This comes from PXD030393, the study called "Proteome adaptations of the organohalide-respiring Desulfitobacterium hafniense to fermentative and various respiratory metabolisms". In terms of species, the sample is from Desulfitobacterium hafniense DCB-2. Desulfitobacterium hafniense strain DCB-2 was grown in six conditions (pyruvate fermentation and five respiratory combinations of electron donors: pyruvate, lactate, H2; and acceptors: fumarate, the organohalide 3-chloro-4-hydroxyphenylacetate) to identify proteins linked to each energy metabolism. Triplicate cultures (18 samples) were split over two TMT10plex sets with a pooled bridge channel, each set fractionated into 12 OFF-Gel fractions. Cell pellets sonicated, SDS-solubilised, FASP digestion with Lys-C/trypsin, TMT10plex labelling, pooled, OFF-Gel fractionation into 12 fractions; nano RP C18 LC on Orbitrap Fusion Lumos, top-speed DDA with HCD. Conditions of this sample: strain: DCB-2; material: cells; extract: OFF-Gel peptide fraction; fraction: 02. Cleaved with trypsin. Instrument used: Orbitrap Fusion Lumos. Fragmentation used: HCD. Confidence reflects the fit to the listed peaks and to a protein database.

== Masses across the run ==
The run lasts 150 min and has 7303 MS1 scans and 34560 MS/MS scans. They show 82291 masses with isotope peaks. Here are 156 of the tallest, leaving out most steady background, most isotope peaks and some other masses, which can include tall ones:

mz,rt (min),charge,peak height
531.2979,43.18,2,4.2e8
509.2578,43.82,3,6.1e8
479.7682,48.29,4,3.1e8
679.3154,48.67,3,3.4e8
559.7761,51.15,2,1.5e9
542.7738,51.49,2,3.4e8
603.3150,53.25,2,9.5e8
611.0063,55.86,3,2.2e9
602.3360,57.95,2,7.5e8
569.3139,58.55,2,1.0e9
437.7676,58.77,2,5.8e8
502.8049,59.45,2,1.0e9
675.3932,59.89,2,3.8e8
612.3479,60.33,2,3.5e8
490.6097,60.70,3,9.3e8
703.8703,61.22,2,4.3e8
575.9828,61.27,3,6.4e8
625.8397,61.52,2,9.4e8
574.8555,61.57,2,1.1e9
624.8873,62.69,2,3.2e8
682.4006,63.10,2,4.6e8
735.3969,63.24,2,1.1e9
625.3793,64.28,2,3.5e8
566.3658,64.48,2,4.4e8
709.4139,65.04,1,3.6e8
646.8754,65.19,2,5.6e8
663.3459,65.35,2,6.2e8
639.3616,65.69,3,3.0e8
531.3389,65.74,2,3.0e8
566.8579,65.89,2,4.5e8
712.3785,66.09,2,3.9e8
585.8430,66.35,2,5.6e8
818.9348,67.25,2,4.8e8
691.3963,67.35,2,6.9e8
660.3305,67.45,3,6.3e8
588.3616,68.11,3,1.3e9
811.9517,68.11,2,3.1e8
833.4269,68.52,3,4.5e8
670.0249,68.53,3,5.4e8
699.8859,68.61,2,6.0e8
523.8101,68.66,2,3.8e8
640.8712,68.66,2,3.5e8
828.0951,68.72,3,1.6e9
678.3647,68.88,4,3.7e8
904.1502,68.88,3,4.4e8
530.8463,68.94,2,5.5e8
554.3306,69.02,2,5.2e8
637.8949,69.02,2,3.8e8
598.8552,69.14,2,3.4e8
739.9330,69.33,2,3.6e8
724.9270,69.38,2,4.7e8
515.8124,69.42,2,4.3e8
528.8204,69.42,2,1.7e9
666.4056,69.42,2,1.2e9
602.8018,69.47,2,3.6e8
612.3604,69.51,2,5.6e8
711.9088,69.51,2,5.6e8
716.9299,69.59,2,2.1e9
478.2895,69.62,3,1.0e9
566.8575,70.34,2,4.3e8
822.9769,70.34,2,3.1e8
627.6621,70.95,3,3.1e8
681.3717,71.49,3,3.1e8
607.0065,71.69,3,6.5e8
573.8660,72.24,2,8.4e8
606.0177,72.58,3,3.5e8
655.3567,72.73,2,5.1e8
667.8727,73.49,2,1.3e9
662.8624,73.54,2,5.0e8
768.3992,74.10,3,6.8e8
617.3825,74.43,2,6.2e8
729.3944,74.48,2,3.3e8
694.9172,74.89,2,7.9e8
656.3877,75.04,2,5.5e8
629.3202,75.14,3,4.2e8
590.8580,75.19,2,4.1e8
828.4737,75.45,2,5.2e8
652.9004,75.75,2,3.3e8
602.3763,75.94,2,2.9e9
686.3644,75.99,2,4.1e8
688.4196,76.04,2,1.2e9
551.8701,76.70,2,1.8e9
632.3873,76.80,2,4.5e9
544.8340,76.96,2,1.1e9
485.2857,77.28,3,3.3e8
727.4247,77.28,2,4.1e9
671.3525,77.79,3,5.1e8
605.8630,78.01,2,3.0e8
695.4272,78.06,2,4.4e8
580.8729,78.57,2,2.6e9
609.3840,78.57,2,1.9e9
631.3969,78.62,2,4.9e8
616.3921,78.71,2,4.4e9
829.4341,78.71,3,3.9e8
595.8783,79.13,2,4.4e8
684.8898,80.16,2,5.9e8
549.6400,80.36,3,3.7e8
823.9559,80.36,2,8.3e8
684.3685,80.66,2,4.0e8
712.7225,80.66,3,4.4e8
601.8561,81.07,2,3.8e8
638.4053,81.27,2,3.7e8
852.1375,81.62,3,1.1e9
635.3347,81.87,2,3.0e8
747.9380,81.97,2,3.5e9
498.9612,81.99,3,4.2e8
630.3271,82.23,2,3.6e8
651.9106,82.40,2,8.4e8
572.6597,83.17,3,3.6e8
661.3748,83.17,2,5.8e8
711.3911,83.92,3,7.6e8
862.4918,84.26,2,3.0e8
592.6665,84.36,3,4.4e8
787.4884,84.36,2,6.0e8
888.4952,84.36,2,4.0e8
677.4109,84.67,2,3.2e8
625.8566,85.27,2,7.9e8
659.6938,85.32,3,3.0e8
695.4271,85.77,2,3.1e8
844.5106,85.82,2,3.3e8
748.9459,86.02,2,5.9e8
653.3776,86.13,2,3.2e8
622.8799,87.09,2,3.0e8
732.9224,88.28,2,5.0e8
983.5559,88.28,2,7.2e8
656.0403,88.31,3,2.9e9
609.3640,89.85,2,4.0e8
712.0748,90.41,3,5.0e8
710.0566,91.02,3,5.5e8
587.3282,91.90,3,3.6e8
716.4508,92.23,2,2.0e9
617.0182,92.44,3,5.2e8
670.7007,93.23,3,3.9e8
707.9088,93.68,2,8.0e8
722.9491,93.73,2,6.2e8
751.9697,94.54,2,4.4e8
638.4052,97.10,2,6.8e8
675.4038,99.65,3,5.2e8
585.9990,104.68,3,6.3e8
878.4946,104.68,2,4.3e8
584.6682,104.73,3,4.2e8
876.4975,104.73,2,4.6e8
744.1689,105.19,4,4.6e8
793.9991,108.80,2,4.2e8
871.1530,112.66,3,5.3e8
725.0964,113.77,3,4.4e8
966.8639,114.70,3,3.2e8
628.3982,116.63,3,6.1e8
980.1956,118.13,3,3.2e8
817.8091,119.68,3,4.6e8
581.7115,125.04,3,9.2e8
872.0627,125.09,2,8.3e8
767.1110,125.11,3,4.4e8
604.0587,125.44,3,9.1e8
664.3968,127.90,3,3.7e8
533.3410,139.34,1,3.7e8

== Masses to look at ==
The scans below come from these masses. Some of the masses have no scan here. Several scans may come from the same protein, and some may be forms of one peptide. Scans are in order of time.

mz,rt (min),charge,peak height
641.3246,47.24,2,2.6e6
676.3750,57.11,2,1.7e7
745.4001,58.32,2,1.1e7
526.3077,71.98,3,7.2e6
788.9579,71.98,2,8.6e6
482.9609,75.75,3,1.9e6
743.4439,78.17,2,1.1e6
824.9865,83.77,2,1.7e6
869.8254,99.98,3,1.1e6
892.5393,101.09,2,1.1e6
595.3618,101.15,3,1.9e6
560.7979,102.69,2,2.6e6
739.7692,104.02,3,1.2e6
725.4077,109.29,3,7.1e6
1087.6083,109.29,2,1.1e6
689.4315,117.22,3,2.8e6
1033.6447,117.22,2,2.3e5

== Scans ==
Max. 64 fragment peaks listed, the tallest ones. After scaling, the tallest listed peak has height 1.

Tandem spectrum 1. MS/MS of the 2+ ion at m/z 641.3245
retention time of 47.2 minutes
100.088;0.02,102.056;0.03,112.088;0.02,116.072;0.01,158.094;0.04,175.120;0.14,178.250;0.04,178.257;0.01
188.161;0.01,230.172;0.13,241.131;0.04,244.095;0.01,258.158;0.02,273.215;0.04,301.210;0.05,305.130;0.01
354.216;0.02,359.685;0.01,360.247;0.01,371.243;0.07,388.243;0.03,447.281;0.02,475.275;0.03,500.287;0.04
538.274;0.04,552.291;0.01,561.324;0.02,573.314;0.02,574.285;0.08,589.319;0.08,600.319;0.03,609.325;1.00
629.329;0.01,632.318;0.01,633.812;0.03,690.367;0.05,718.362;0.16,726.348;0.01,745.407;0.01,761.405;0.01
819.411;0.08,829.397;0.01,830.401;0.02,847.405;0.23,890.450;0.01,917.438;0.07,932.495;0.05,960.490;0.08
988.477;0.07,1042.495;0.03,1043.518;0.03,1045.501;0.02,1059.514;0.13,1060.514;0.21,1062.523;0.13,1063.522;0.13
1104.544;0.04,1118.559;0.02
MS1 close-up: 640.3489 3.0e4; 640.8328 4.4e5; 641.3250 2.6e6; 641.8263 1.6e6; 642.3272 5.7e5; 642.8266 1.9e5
Explained peaks: {"prec-CH4SO++": 609.325, "b6": 847.405, "b5": 718.362, "y1": 175.120, "cleaved tag": 230.172, "a6": 819.411, "b7": 960.490, "b4": 589.319, "y3-CH4SO": 371.243, "y8-CH4SO": 917.438, "b1": 301.210, "a5": 690.367, "a7": 932.495, "y1-NH3": 158.094, "a1": 273.215, "y4-CH4SO": 500.287, "b3": 475.275, "b2": 388.243, "imm. E": 102.056, "y2-CH4SO": 258.158, "y7-CH4SO": 830.401, "a3": 447.281, "imm. R-NH3": 112.088, "a4": 561.324, "b6-H2O": 829.397, "prec-H2O++": 632.318, "y5-CH4SO": 629.329, "y2-NH3": 305.130, "a2": 360.247}
Candidates, best first: {"[TMT6plex]-ASSNEELM[Oxidation]R": "high"}
Protein: TIGR02677 family protein (Dhaf_2033, B8FRF5)

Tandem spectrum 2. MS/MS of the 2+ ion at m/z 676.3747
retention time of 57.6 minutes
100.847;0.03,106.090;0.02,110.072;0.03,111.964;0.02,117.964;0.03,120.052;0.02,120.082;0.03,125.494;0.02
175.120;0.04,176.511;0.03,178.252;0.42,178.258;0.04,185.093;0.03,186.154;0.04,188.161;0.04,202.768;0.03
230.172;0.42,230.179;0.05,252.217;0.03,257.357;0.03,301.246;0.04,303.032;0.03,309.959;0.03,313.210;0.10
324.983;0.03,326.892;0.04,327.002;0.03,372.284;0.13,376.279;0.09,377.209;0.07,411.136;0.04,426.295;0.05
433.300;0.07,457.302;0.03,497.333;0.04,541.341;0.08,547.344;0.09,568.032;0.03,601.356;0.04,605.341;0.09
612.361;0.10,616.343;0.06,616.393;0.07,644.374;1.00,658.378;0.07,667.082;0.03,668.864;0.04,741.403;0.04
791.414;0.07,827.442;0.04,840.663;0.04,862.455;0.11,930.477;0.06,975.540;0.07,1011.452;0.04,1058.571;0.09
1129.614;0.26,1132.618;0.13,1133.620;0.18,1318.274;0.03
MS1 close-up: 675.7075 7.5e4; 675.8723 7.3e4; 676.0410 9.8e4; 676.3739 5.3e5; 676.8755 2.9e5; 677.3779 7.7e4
Explained peaks: {"prec-CH4SO++": 644.374, "cleaved tag": 230.172, "y6": 862.455, "b4-CH4SO": 612.361, "y3": 547.344, "y1": 376.279, "y5": 791.414, "y2": 433.300, "b1": 377.209, "y4-H2O": 658.378, "y7": 975.540, "b2-CH4SO": 426.295, "b3-CH4SO": 497.333, "b5-CH4SO": 741.403}
Candidates, best first: {"[TMT6plex]-M[Oxidation]IADENGK[TMT6plex]": "fairly high"}
Protein: Putative GTP-binding protein (Dhaf_0124, B8FZB0)

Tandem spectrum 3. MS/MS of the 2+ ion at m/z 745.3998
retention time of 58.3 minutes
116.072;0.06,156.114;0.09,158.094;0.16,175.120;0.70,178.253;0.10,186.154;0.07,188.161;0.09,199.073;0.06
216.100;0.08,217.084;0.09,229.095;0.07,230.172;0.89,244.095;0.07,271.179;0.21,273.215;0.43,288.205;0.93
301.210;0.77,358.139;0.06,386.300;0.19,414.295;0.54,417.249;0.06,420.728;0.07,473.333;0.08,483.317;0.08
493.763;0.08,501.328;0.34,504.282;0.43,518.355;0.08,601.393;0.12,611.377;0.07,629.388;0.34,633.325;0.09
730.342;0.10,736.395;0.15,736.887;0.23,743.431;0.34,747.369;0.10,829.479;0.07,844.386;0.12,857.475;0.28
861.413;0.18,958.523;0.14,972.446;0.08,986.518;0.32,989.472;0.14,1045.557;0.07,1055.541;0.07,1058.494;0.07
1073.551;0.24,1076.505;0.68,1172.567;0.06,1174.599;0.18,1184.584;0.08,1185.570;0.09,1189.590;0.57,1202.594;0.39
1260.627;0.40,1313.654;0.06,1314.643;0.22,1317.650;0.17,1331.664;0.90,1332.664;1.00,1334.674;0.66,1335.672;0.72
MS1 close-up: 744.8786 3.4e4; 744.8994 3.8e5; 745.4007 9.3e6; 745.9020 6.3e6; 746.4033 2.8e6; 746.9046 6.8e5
Explained peaks: {"y2": 288.205, "cleaved tag": 230.172, "b1": 301.210, "y1": 175.120, "y9": 1076.505, "y10": 1189.590, "b2": 414.295, "y4": 504.282, "a1": 273.215, "b9": 1202.594, "b3": 501.328, "b4": 629.388, "b5": 743.431, "b7": 986.518, "b6": 857.475, "b8": 1073.551, "prec-NH3++": 736.887, "y2-NH3": 271.179, "a2": 386.300, "a9": 1174.599, "y7": 861.413, "y1-NH3": 158.094, "prec-H2O++": 736.395, "a7": 958.523, "y8": 989.472, "y7-NH3": 844.386, "a4": 601.393, "y6": 747.369, "y6-NH3": 730.342, "ES internal": 217.084, "y5": 633.325, "b9-NH3": 1185.570, "b9-H2O": 1184.584, "y8-NH3": 972.446, "b3-H2O": 483.317, "a3": 473.333, "SQ internal": 216.100, "a6": 829.479, "b8-H2O": 1055.541, "a8": 1045.557, "b4-H2O": 611.377, "NE internal": 244.095, "NN internal": 229.095, "y9-H2O": 1058.494, "NNE internal": 358.139, "y10-NH3": 1172.567, "y3": 417.249, "ES-H2O internal": 199.073}
Candidates, best first: {"[TMT6plex]-ALSQNNESEIR": "high"}
Protein: RNA polymerase, sigma 54 subunit, RpoN (Dhaf_4719, B8FXW3)

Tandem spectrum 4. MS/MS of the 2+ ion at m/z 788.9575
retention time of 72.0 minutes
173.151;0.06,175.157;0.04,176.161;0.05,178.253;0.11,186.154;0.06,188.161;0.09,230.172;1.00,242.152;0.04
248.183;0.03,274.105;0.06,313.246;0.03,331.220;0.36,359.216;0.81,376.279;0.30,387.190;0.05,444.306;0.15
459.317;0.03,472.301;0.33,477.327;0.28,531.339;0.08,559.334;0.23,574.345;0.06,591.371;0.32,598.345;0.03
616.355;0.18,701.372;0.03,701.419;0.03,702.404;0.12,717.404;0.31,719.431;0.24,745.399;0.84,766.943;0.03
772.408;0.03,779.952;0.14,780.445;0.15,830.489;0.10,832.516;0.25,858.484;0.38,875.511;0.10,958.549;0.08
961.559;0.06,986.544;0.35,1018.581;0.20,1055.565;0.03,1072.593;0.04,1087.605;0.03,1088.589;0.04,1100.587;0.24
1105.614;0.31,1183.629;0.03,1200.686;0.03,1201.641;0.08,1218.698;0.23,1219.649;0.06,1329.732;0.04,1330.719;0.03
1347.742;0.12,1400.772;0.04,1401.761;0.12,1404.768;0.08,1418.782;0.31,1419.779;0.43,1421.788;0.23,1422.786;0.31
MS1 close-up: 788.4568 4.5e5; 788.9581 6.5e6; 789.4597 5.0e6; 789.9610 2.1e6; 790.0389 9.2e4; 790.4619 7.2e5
Explained peaks: {"cleaved tag": 230.172, "b5": 745.399, "b1": 359.216, "b6": 858.484, "a1": 331.220, "b7": 986.544, "b2": 472.301, "y3": 591.371, "y8": 1105.614, "a5": 717.404, "y1": 376.279, "y2": 477.327, "y5": 832.516, "b8": 1100.587, "y4": 719.431, "b3": 559.334, "y9": 1218.698, "y7": 1018.581, "b4": 616.355, "prec-NH3++": 780.445, "a2": 444.306, "prec-H2O++": 779.952, "y4-NH3": 702.404, "a6": 830.489, "a7": 958.549, "b9": 1201.641, "a3": 531.339, "y6": 961.559, "y3-NH3": 574.345, "SGE internal": 274.105, "LSGE internal": 387.190, "a8": 1072.593, "y8-NH3": 1088.589, "LQ internal": 242.152, "b9-H2O": 1183.629, "y4-H2O": 701.419, "b4-H2O": 598.345, "y8-H2O": 1087.605, "y9-H2O": 1200.686, "y2-H2O": 459.317}
Candidates, best first: {"[TMT6plex]-ELSGELQNTK[TMT6plex]": "high"}
Protein: Radical SAM domain protein (Dhaf_4173, B8FTT9)

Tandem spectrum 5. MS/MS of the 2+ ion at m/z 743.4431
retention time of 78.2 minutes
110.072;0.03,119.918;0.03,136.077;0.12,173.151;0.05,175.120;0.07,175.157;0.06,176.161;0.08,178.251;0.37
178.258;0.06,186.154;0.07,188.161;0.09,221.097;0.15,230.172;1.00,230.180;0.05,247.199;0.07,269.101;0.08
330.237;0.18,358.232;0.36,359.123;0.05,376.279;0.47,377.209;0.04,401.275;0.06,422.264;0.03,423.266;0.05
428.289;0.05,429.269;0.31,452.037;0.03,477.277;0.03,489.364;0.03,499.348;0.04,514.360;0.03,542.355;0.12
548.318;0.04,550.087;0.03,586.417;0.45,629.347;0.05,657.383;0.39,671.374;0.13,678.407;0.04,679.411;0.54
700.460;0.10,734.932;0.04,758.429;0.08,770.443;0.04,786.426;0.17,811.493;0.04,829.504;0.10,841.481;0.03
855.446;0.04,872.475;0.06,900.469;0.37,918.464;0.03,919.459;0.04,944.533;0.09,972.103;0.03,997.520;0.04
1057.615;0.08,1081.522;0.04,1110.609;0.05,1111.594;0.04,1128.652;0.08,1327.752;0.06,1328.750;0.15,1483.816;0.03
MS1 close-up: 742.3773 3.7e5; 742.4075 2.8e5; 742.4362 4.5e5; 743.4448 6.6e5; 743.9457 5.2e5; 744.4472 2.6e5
Explained peaks: {"cleaved tag": 230.172, "y1": 376.279, "y3": 586.417, "b4": 657.383, "b6": 900.469, "b1": 358.232, "b2": 429.269, "a1": 330.237, "b5": 786.426, "b3": 542.355, "y4": 700.460, "y5": 829.504, "y6": 944.533, "y7": 1057.615, "y8": 1128.652, "a5": 758.429, "a2": 401.275, "a6": 872.475, "b8": 1110.609, "DEN internal": 359.123, "b7": 997.520, "y5-H2O": 811.493, "prec-NH3++": 734.932, "y2": 489.364, "a3": 514.360}
Candidates, best first: {"[TMT6plex]-QALDENPLK[TMT6plex]": "high"}
Protein: TIGR02677 family protein (Dhaf_2033, B8FRF5)

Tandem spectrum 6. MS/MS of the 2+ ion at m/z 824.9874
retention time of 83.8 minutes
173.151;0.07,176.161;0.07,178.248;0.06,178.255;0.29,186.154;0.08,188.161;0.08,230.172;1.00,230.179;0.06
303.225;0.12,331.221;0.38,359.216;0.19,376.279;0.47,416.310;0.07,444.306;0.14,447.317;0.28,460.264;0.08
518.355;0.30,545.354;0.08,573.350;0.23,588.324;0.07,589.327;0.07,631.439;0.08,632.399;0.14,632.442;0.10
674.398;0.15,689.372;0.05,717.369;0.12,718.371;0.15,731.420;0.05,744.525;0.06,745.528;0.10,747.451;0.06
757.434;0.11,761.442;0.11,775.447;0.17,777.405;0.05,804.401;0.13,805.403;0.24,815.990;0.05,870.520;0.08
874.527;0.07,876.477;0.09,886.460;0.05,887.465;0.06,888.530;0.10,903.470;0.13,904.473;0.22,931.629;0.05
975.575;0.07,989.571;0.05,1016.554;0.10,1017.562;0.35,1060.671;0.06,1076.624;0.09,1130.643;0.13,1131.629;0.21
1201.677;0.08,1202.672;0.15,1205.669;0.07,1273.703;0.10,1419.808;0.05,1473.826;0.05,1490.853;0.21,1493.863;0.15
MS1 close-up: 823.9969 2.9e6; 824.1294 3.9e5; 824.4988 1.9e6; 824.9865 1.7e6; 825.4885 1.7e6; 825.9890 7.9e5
Explained peaks: {"cleaved tag": 230.172, "y1": 376.279, "b1": 331.221, "y3": 518.355, "y2": 447.317, "b3": 573.350, "b8": 1131.629, "b5": 775.447, "b4": 674.398, "y4": 632.399, "b2": 444.306, "a1": 303.225, "y5": 761.442, "b5-H2O": 757.434, "b10": 1273.703, "b6": 888.530, "y8": 1076.624, "b6-H2O": 870.520, "a3": 545.354, "a2": 416.310, "y9": 1205.669, "y6": 874.527, "y7": 975.575, "a5": 747.451}
Candidates, best first: {"[TMT6plex]-TIETTIENAAK[TMT6plex]": "high"}
Protein: Putative GTP-binding protein (Dhaf_0124, B8FZB0)

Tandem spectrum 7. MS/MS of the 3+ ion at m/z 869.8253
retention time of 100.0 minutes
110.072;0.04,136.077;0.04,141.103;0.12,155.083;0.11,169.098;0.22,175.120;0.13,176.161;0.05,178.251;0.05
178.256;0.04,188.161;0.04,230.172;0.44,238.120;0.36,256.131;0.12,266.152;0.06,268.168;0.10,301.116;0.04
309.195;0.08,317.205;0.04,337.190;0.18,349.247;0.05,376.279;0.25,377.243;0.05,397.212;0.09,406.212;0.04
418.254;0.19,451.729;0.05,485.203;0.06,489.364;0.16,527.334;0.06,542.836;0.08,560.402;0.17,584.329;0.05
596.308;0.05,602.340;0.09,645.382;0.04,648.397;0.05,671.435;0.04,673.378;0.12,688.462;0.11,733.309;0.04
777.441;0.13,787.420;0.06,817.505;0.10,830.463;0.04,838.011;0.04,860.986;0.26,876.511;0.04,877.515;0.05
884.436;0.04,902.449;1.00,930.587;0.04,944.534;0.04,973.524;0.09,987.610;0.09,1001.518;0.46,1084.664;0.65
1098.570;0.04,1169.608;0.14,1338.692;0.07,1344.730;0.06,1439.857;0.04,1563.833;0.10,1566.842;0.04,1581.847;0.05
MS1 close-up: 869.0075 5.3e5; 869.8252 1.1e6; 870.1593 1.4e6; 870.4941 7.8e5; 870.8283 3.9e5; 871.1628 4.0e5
Explained peaks: {"b7": 902.449, "y8": 1084.664, "b8": 1001.518, "cleaved tag": 230.172, "PSA-H2O internal": 238.120, "y1": 376.279, "PA internal": 169.098, "b2": 418.254, "PAPA internal": 337.190, "y3": 560.402, "y2": 489.364, "b10": 1169.608, "PA-CO internal": 141.103, "b5": 673.378, "PSA internal": 256.131, "y4": 688.462, "PG internal": 155.083, "y5": 817.505, "VPA internal": 268.168, "b4": 602.340, "PGLE internal": 397.212, "y7": 987.610, "a8": 973.524, "y8++": 542.836, "PSAND internal": 485.203, "PAP internal": 266.152, "b6": 787.420, "b4-H2O": 584.329, "PGLEQA internal": 596.308, "y4-NH3": 671.435, "a5": 645.382, "b7-H2O": 884.436, "b1": 317.205, "b9": 1098.570, "y6": 930.587, "AND internal": 301.116}
Candidates, best first: {"[TMT6plex]-STPSANDVPAPASVPGLEQALK[TMT6plex]": "high"}
Protein: Prokaryotic membrane lipoprotein lipid attachment site profile (Dhaf_3331, B8G2J9)

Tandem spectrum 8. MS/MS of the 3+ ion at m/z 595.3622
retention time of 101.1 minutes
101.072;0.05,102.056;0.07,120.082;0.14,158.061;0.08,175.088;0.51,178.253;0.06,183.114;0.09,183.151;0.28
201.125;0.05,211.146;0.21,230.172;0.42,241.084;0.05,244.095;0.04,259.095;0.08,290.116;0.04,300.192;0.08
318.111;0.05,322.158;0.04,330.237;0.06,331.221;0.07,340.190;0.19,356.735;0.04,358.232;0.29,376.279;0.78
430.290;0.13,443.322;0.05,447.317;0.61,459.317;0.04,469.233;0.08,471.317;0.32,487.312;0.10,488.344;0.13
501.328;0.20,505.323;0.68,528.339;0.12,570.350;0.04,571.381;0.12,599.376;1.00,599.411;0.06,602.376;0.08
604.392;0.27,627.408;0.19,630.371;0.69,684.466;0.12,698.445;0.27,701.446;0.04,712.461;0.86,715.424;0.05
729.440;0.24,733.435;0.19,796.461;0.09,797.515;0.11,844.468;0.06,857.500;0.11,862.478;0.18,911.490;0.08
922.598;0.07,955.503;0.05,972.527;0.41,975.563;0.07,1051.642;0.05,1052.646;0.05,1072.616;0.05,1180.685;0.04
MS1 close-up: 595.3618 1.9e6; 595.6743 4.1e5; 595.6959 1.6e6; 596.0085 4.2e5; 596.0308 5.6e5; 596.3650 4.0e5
Explained peaks: {"b3": 599.376, "b4": 712.461, "y1": 376.279, "y2": 505.323, "cleaved tag": 230.172, "b2": 471.317, "b1": 358.232, "LP-CO internal": 183.151, "y3": 604.392, "LP internal": 211.146, "PLE internal": 340.190, "y4": 733.435, "y5": 862.478, "a4": 684.466, "a3": 571.381, "y2-H2O": 487.312, "PLEE internal": 469.233, "EE internal": 259.095, "b6": 922.598, "imm. E": 102.056, "y6": 975.563, "a1": 330.237, "y5-H2O": 844.468, "imm. Q": 101.072, "y7": 1072.616, "a2": 443.322, "y4-H2O": 715.424, "b7 iso1": 1052.646, "b7": 1051.642, "EE-H2O internal": 241.084, "b8": 1180.685}
Candidates, best first: {"[TMT6plex]-QLQLPLEEVEK[TMT6plex]": "high"}
Protein: RNA polymerase, sigma 54 subunit, RpoN (Dhaf_4719, B8FXW3)

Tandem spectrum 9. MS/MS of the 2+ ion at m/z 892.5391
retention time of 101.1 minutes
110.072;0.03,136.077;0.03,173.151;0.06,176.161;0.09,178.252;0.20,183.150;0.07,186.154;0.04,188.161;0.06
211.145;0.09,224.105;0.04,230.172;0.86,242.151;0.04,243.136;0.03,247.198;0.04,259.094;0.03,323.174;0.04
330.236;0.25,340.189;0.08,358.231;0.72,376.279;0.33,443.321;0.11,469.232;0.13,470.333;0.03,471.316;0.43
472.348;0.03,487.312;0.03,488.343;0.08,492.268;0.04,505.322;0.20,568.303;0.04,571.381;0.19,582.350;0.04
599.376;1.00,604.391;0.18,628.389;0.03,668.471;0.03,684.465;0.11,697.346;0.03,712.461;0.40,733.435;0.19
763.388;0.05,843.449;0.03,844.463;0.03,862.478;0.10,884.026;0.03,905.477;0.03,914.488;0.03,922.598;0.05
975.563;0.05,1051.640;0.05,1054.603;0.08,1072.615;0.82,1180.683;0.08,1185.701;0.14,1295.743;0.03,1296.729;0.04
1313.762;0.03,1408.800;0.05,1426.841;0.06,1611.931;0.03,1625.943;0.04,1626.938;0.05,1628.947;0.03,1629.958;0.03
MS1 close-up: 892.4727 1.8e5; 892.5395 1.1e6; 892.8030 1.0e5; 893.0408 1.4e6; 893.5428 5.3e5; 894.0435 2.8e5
The same neutral mass as scan 8, in a different charge state and at about the same time. Shared peaks include scan 8's b8, y1, y2, y3, y4, y5, y6 and y7.
Explained peaks: {"b3": 599.376, "cleaved tag": 230.172, "y7": 1072.615, "b1": 358.231, "b2": 471.316, "b4": 712.461, "y1": 376.279, "a1": 330.236, "y2": 505.322, "a3": 571.381, "y4": 733.435, "y3": 604.391, "y8": 1185.701, "PLEE internal": 469.232, "a4": 684.465, "a2": 443.321, "y5": 862.478, "LP internal": 211.145, "PLE internal": 340.189, "y7-H2O": 1054.603, "b8": 1180.683, "LP-CO internal": 183.150, "y10": 1426.841, "y6": 975.563, "b7": 1051.640, "b10": 1408.800, "b6": 922.598, "PLEEV internal": 568.303, "y9-NH3": 1296.729, "LQ internal": 242.151, "b3-NH3": 582.350, "y5-H2O": 844.463, "PLEEVE internal": 697.346, "y9": 1313.762, "y2-H2O": 487.312, "y9-H2O": 1295.743, "EE internal": 259.094, "prec-NH3++": 884.026, "LE internal": 243.136}
Candidates, best first: {"[TMT6plex]-QLQLPLEEVEK[TMT6plex]": "high"}
Protein: RNA polymerase, sigma 54 subunit, RpoN (Dhaf_4719, B8FXW3)

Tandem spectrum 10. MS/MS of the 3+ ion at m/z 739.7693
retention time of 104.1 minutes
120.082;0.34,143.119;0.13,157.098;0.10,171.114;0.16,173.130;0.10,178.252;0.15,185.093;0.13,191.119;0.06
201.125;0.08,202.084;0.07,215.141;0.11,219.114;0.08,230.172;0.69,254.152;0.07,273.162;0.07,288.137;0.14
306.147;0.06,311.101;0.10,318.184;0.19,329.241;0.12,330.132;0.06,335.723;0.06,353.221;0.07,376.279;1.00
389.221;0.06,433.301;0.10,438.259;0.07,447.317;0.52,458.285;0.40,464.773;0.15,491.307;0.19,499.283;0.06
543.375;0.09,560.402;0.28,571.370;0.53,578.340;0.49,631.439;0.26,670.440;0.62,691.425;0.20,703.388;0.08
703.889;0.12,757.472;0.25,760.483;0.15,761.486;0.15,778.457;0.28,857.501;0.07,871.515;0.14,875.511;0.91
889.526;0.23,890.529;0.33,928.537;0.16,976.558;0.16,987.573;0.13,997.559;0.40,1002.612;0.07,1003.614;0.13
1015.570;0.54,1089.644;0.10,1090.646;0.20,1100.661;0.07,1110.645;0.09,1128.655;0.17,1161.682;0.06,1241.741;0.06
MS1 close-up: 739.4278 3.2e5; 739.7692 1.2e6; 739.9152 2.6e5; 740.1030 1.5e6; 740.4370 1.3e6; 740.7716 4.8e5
Explained peaks: {"y1": 376.279, "y6": 875.511, "cleaved tag": 230.172, "b4": 670.440, "b8": 1015.570, "b3": 571.370, "y3": 578.340, "b8-H2O": 997.559, "b2": 458.285, "y5": 778.457, "b5": 757.472, "y4": 691.425, "y2": 491.307, "b9": 1128.655, "b7": 928.537, "y7": 976.558, "b6": 871.515, "a8": 987.573, "PS internal": 185.093, "b1": 329.241, "LT internal": 215.141, "PS-CO internal": 157.098, "y8": 1089.644, "SL-CO internal": 173.130, "b9-H2O": 1110.645, "a3": 543.375, "SL internal": 201.125, "y6++": 438.259, "a9": 1100.661, "y6-H2O": 857.501, "SN internal": 202.084, "b10": 1241.741}
Candidates, best first: {"[TMT6plex]-VEIVSNGSLLTPSLSDK[TMT6plex]": "high"}
Protein: Radical SAM domain protein (Dhaf_4173, B8FTT9)

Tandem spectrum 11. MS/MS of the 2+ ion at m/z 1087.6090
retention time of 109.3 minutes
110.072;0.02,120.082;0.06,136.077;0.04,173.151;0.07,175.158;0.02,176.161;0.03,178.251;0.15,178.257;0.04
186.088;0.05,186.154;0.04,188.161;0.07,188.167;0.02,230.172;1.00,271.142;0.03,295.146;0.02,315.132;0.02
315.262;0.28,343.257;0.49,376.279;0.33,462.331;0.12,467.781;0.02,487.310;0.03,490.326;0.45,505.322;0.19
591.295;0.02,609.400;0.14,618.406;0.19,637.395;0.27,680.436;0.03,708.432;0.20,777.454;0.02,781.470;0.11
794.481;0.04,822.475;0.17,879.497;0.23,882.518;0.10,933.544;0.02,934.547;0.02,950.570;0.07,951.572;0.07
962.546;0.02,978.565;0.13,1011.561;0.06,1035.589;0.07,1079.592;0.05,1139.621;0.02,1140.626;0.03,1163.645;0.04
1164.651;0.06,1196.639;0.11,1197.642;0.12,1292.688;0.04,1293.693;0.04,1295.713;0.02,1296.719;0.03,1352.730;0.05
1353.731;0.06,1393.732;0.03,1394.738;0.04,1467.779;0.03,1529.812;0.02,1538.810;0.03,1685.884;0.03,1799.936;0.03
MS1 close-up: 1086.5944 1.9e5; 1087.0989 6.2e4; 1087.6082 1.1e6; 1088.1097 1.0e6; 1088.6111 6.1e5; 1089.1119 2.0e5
Explained peaks: {"cleaved tag": 230.172, "b1": 343.257, "b2": 490.326, "y1": 376.279, "a1": 315.262, "b3": 637.395, "b6": 879.497, "b4": 708.432, "y3": 618.406, "y2": 505.322, "b5": 822.475, "a3": 609.400, "b7": 978.565, "y8 iso1": 1197.642, "a2": 462.331, "y8": 1196.639, "y4": 781.470, "y5": 882.518, "a7 iso1": 951.572, "a7": 950.570, "b8": 1035.589, "y6": 1011.561, "imm. F": 120.082, "y10 iso1": 1353.731, "b9 iso1": 1164.651, "AN internal": 186.088, "y10": 1352.730, "b10 iso1": 1293.693, "a5": 794.481, "b11 iso1": 1394.738, "b9": 1163.645, "imm. Y": 136.077, "b10": 1292.688, "a4": 680.436, "b11": 1393.732, "y2-H2O": 487.310, "NGV internal": 271.142, "y7 iso1": 1140.626, "y9 iso1": 1296.719, "GQE internal": 315.132, "y7": 1139.621, "y9": 1295.713, "FF internal": 295.146}
Candidates, best first: {"[TMT6plex]-LFFANGVGQETYLEK[TMT6plex]": "high"}
Protein: Periplasmic solute binding protein (Dhaf_2998, B8FYU8)

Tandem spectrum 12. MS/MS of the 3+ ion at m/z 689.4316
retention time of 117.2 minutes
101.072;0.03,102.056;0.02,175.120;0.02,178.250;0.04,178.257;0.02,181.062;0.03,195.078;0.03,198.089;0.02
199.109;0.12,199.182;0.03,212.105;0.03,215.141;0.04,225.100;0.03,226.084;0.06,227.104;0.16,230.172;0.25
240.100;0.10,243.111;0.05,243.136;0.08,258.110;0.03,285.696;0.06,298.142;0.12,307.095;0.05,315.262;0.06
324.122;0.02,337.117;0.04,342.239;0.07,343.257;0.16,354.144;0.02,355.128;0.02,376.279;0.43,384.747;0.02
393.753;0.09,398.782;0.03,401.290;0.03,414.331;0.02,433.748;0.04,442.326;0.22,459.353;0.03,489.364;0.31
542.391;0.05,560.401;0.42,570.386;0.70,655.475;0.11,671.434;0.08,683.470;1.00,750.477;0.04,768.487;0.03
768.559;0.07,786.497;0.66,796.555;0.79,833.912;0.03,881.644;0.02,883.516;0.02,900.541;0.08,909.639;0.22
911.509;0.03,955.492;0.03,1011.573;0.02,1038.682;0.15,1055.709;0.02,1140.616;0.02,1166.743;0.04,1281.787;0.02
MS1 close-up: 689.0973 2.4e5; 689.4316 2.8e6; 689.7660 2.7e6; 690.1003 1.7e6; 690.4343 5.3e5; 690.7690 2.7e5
Explained peaks: {"b4": 683.470, "b5": 796.555, "b3": 570.386, "y5": 786.497, "y1": 376.279, "y3": 560.401, "y2": 489.364, "cleaved tag": 230.172, "b6": 909.639, "b2": 442.326, "b1": 343.257, "PE internal": 227.104, "b7": 1038.682, "PEA internal": 298.142, "PE-CO internal": 199.109, "a4": 655.475, "EQ-H2O internal": 240.100, "y5++": 393.753, "y6": 900.541, "y4-H2O": 671.434, "IE internal": 243.136, "a5": 768.559, "a1": 315.262, "QN internal": 243.111, "a3": 542.391, "b8": 1166.743, "IE-CO internal": 215.141, "EQ internal": 258.110, "imm. Q": 101.072, "NP internal": 212.105, "y5-H2O": 768.487, "imm. E": 102.056, "y6-NH3": 883.516, "a2": 414.331, "y5-H2O++": 384.747, "y8-NH3": 1140.616, "y7-NH3": 1011.573, "a6": 881.644}
Candidates, best first: {"[TMT6plex]-LVQLIIEQNPEALK[TMT6plex]": "high"}
Protein: Anti-sigma F factor (spoIIAB, B8FPM7)

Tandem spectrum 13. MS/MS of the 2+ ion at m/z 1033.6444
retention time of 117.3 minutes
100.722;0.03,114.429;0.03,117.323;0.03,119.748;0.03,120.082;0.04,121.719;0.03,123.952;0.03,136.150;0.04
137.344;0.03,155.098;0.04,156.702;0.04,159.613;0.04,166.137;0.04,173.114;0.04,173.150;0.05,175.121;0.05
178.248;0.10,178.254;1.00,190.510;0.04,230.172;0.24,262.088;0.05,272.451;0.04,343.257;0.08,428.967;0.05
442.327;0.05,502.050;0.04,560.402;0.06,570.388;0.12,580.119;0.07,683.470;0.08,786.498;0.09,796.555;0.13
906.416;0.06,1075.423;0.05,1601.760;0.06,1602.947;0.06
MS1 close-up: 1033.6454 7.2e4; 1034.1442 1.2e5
The same neutral mass as scan 12, in a different charge state and at about the same time. Shared peaks include that scan's b1, b2, b3, b4, b5, y3 and y5.
Explained peaks: {"cleaved tag": 230.172, "b5": 796.555, "b3": 570.388, "y5": 786.498, "b1": 343.257, "b4": 683.470, "y3": 560.402, "b2": 442.327}
Candidates, best first: {"[TMT6plex]-LVQLIIEQNPEALK[TMT6plex]": "high"}
Protein: Anti-sigma F factor (spoIIAB, B8FPM7)

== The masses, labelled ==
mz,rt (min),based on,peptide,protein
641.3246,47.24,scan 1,[TMT6plex]-ASSNEELM[Oxidation]R,TIGR02677 family protein (B8FRF5)
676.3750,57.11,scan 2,[TMT6plex]-M[Oxidation]IADENGK[TMT6plex],Putative GTP-binding protein (B8FZB0)
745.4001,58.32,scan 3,[TMT6plex]-ALSQNNESEIR,"RNA polymerase, sigma 54 subunit, RpoN (B8FXW3)"
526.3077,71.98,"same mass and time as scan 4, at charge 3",[TMT6plex]-ELSGELQNTK[TMT6plex],Radical SAM domain protein (B8FTT9)
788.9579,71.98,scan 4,[TMT6plex]-ELSGELQNTK[TMT6plex],Radical SAM domain protein (B8FTT9)
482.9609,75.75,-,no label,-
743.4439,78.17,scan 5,[TMT6plex]-QALDENPLK[TMT6plex],TIGR02677 family protein (B8FRF5)
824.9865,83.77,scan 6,[TMT6plex]-TIETTIENAAK[TMT6plex],Putative GTP-binding protein (B8FZB0)
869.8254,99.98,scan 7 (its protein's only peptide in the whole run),[TMT6plex]-STPSANDVPAPASVPGLEQALK[TMT6plex],Prokaryotic membrane lipoprotein lipid attachment site profile (B8G2J9) (rests on one peptide)
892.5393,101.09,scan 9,[TMT6plex]-QLQLPLEEVEK[TMT6plex],"RNA polymerase, sigma 54 subunit, RpoN (B8FXW3)"
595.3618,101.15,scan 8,[TMT6plex]-QLQLPLEEVEK[TMT6plex],"RNA polymerase, sigma 54 subunit, RpoN (B8FXW3)"
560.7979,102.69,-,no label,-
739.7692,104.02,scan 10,[TMT6plex]-VEIVSNGSLLTPSLSDK[TMT6plex],Radical SAM domain protein (B8FTT9)
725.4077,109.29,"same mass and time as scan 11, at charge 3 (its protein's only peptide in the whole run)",[TMT6plex]-LFFANGVGQETYLEK[TMT6plex],Periplasmic solute binding protein (B8FYU8) (rests on one peptide)
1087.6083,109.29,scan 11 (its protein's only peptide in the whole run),[TMT6plex]-LFFANGVGQETYLEK[TMT6plex],Periplasmic solute binding protein (B8FYU8) (rests on one peptide)
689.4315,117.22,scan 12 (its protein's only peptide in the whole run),[TMT6plex]-LVQLIIEQNPEALK[TMT6plex],spoIIAB (rests on one peptide)
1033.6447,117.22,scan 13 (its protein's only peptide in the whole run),[TMT6plex]-LVQLIIEQNPEALK[TMT6plex],spoIIAB (rests on one peptide)

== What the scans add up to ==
- Scans 1 and 5: 2 peptides of TIGR02677 family protein (Dhaf_2033, B8FRF5). These scans cover residues 186-194 and 390-398 of its 499 residues.
- Scans 2 and 6: 2 peptides of Putative GTP-binding protein (Dhaf_0124, B8FZB0). These scans cover residues 7-17 and 89-96 of its 408 residues.
- Scans 3, 8 and 9: 2 peptides of RNA polymerase, sigma 54 subunit, RpoN (Dhaf_4719, B8FXW3). These scans cover residues 163-173 and 299-309 of its 467 residues.
- Scans 4 and 10: 2 peptides of Radical SAM domain protein (Dhaf_4173, B8FTT9). These scans cover residues 107-123 and 218-227 of its 344 residues.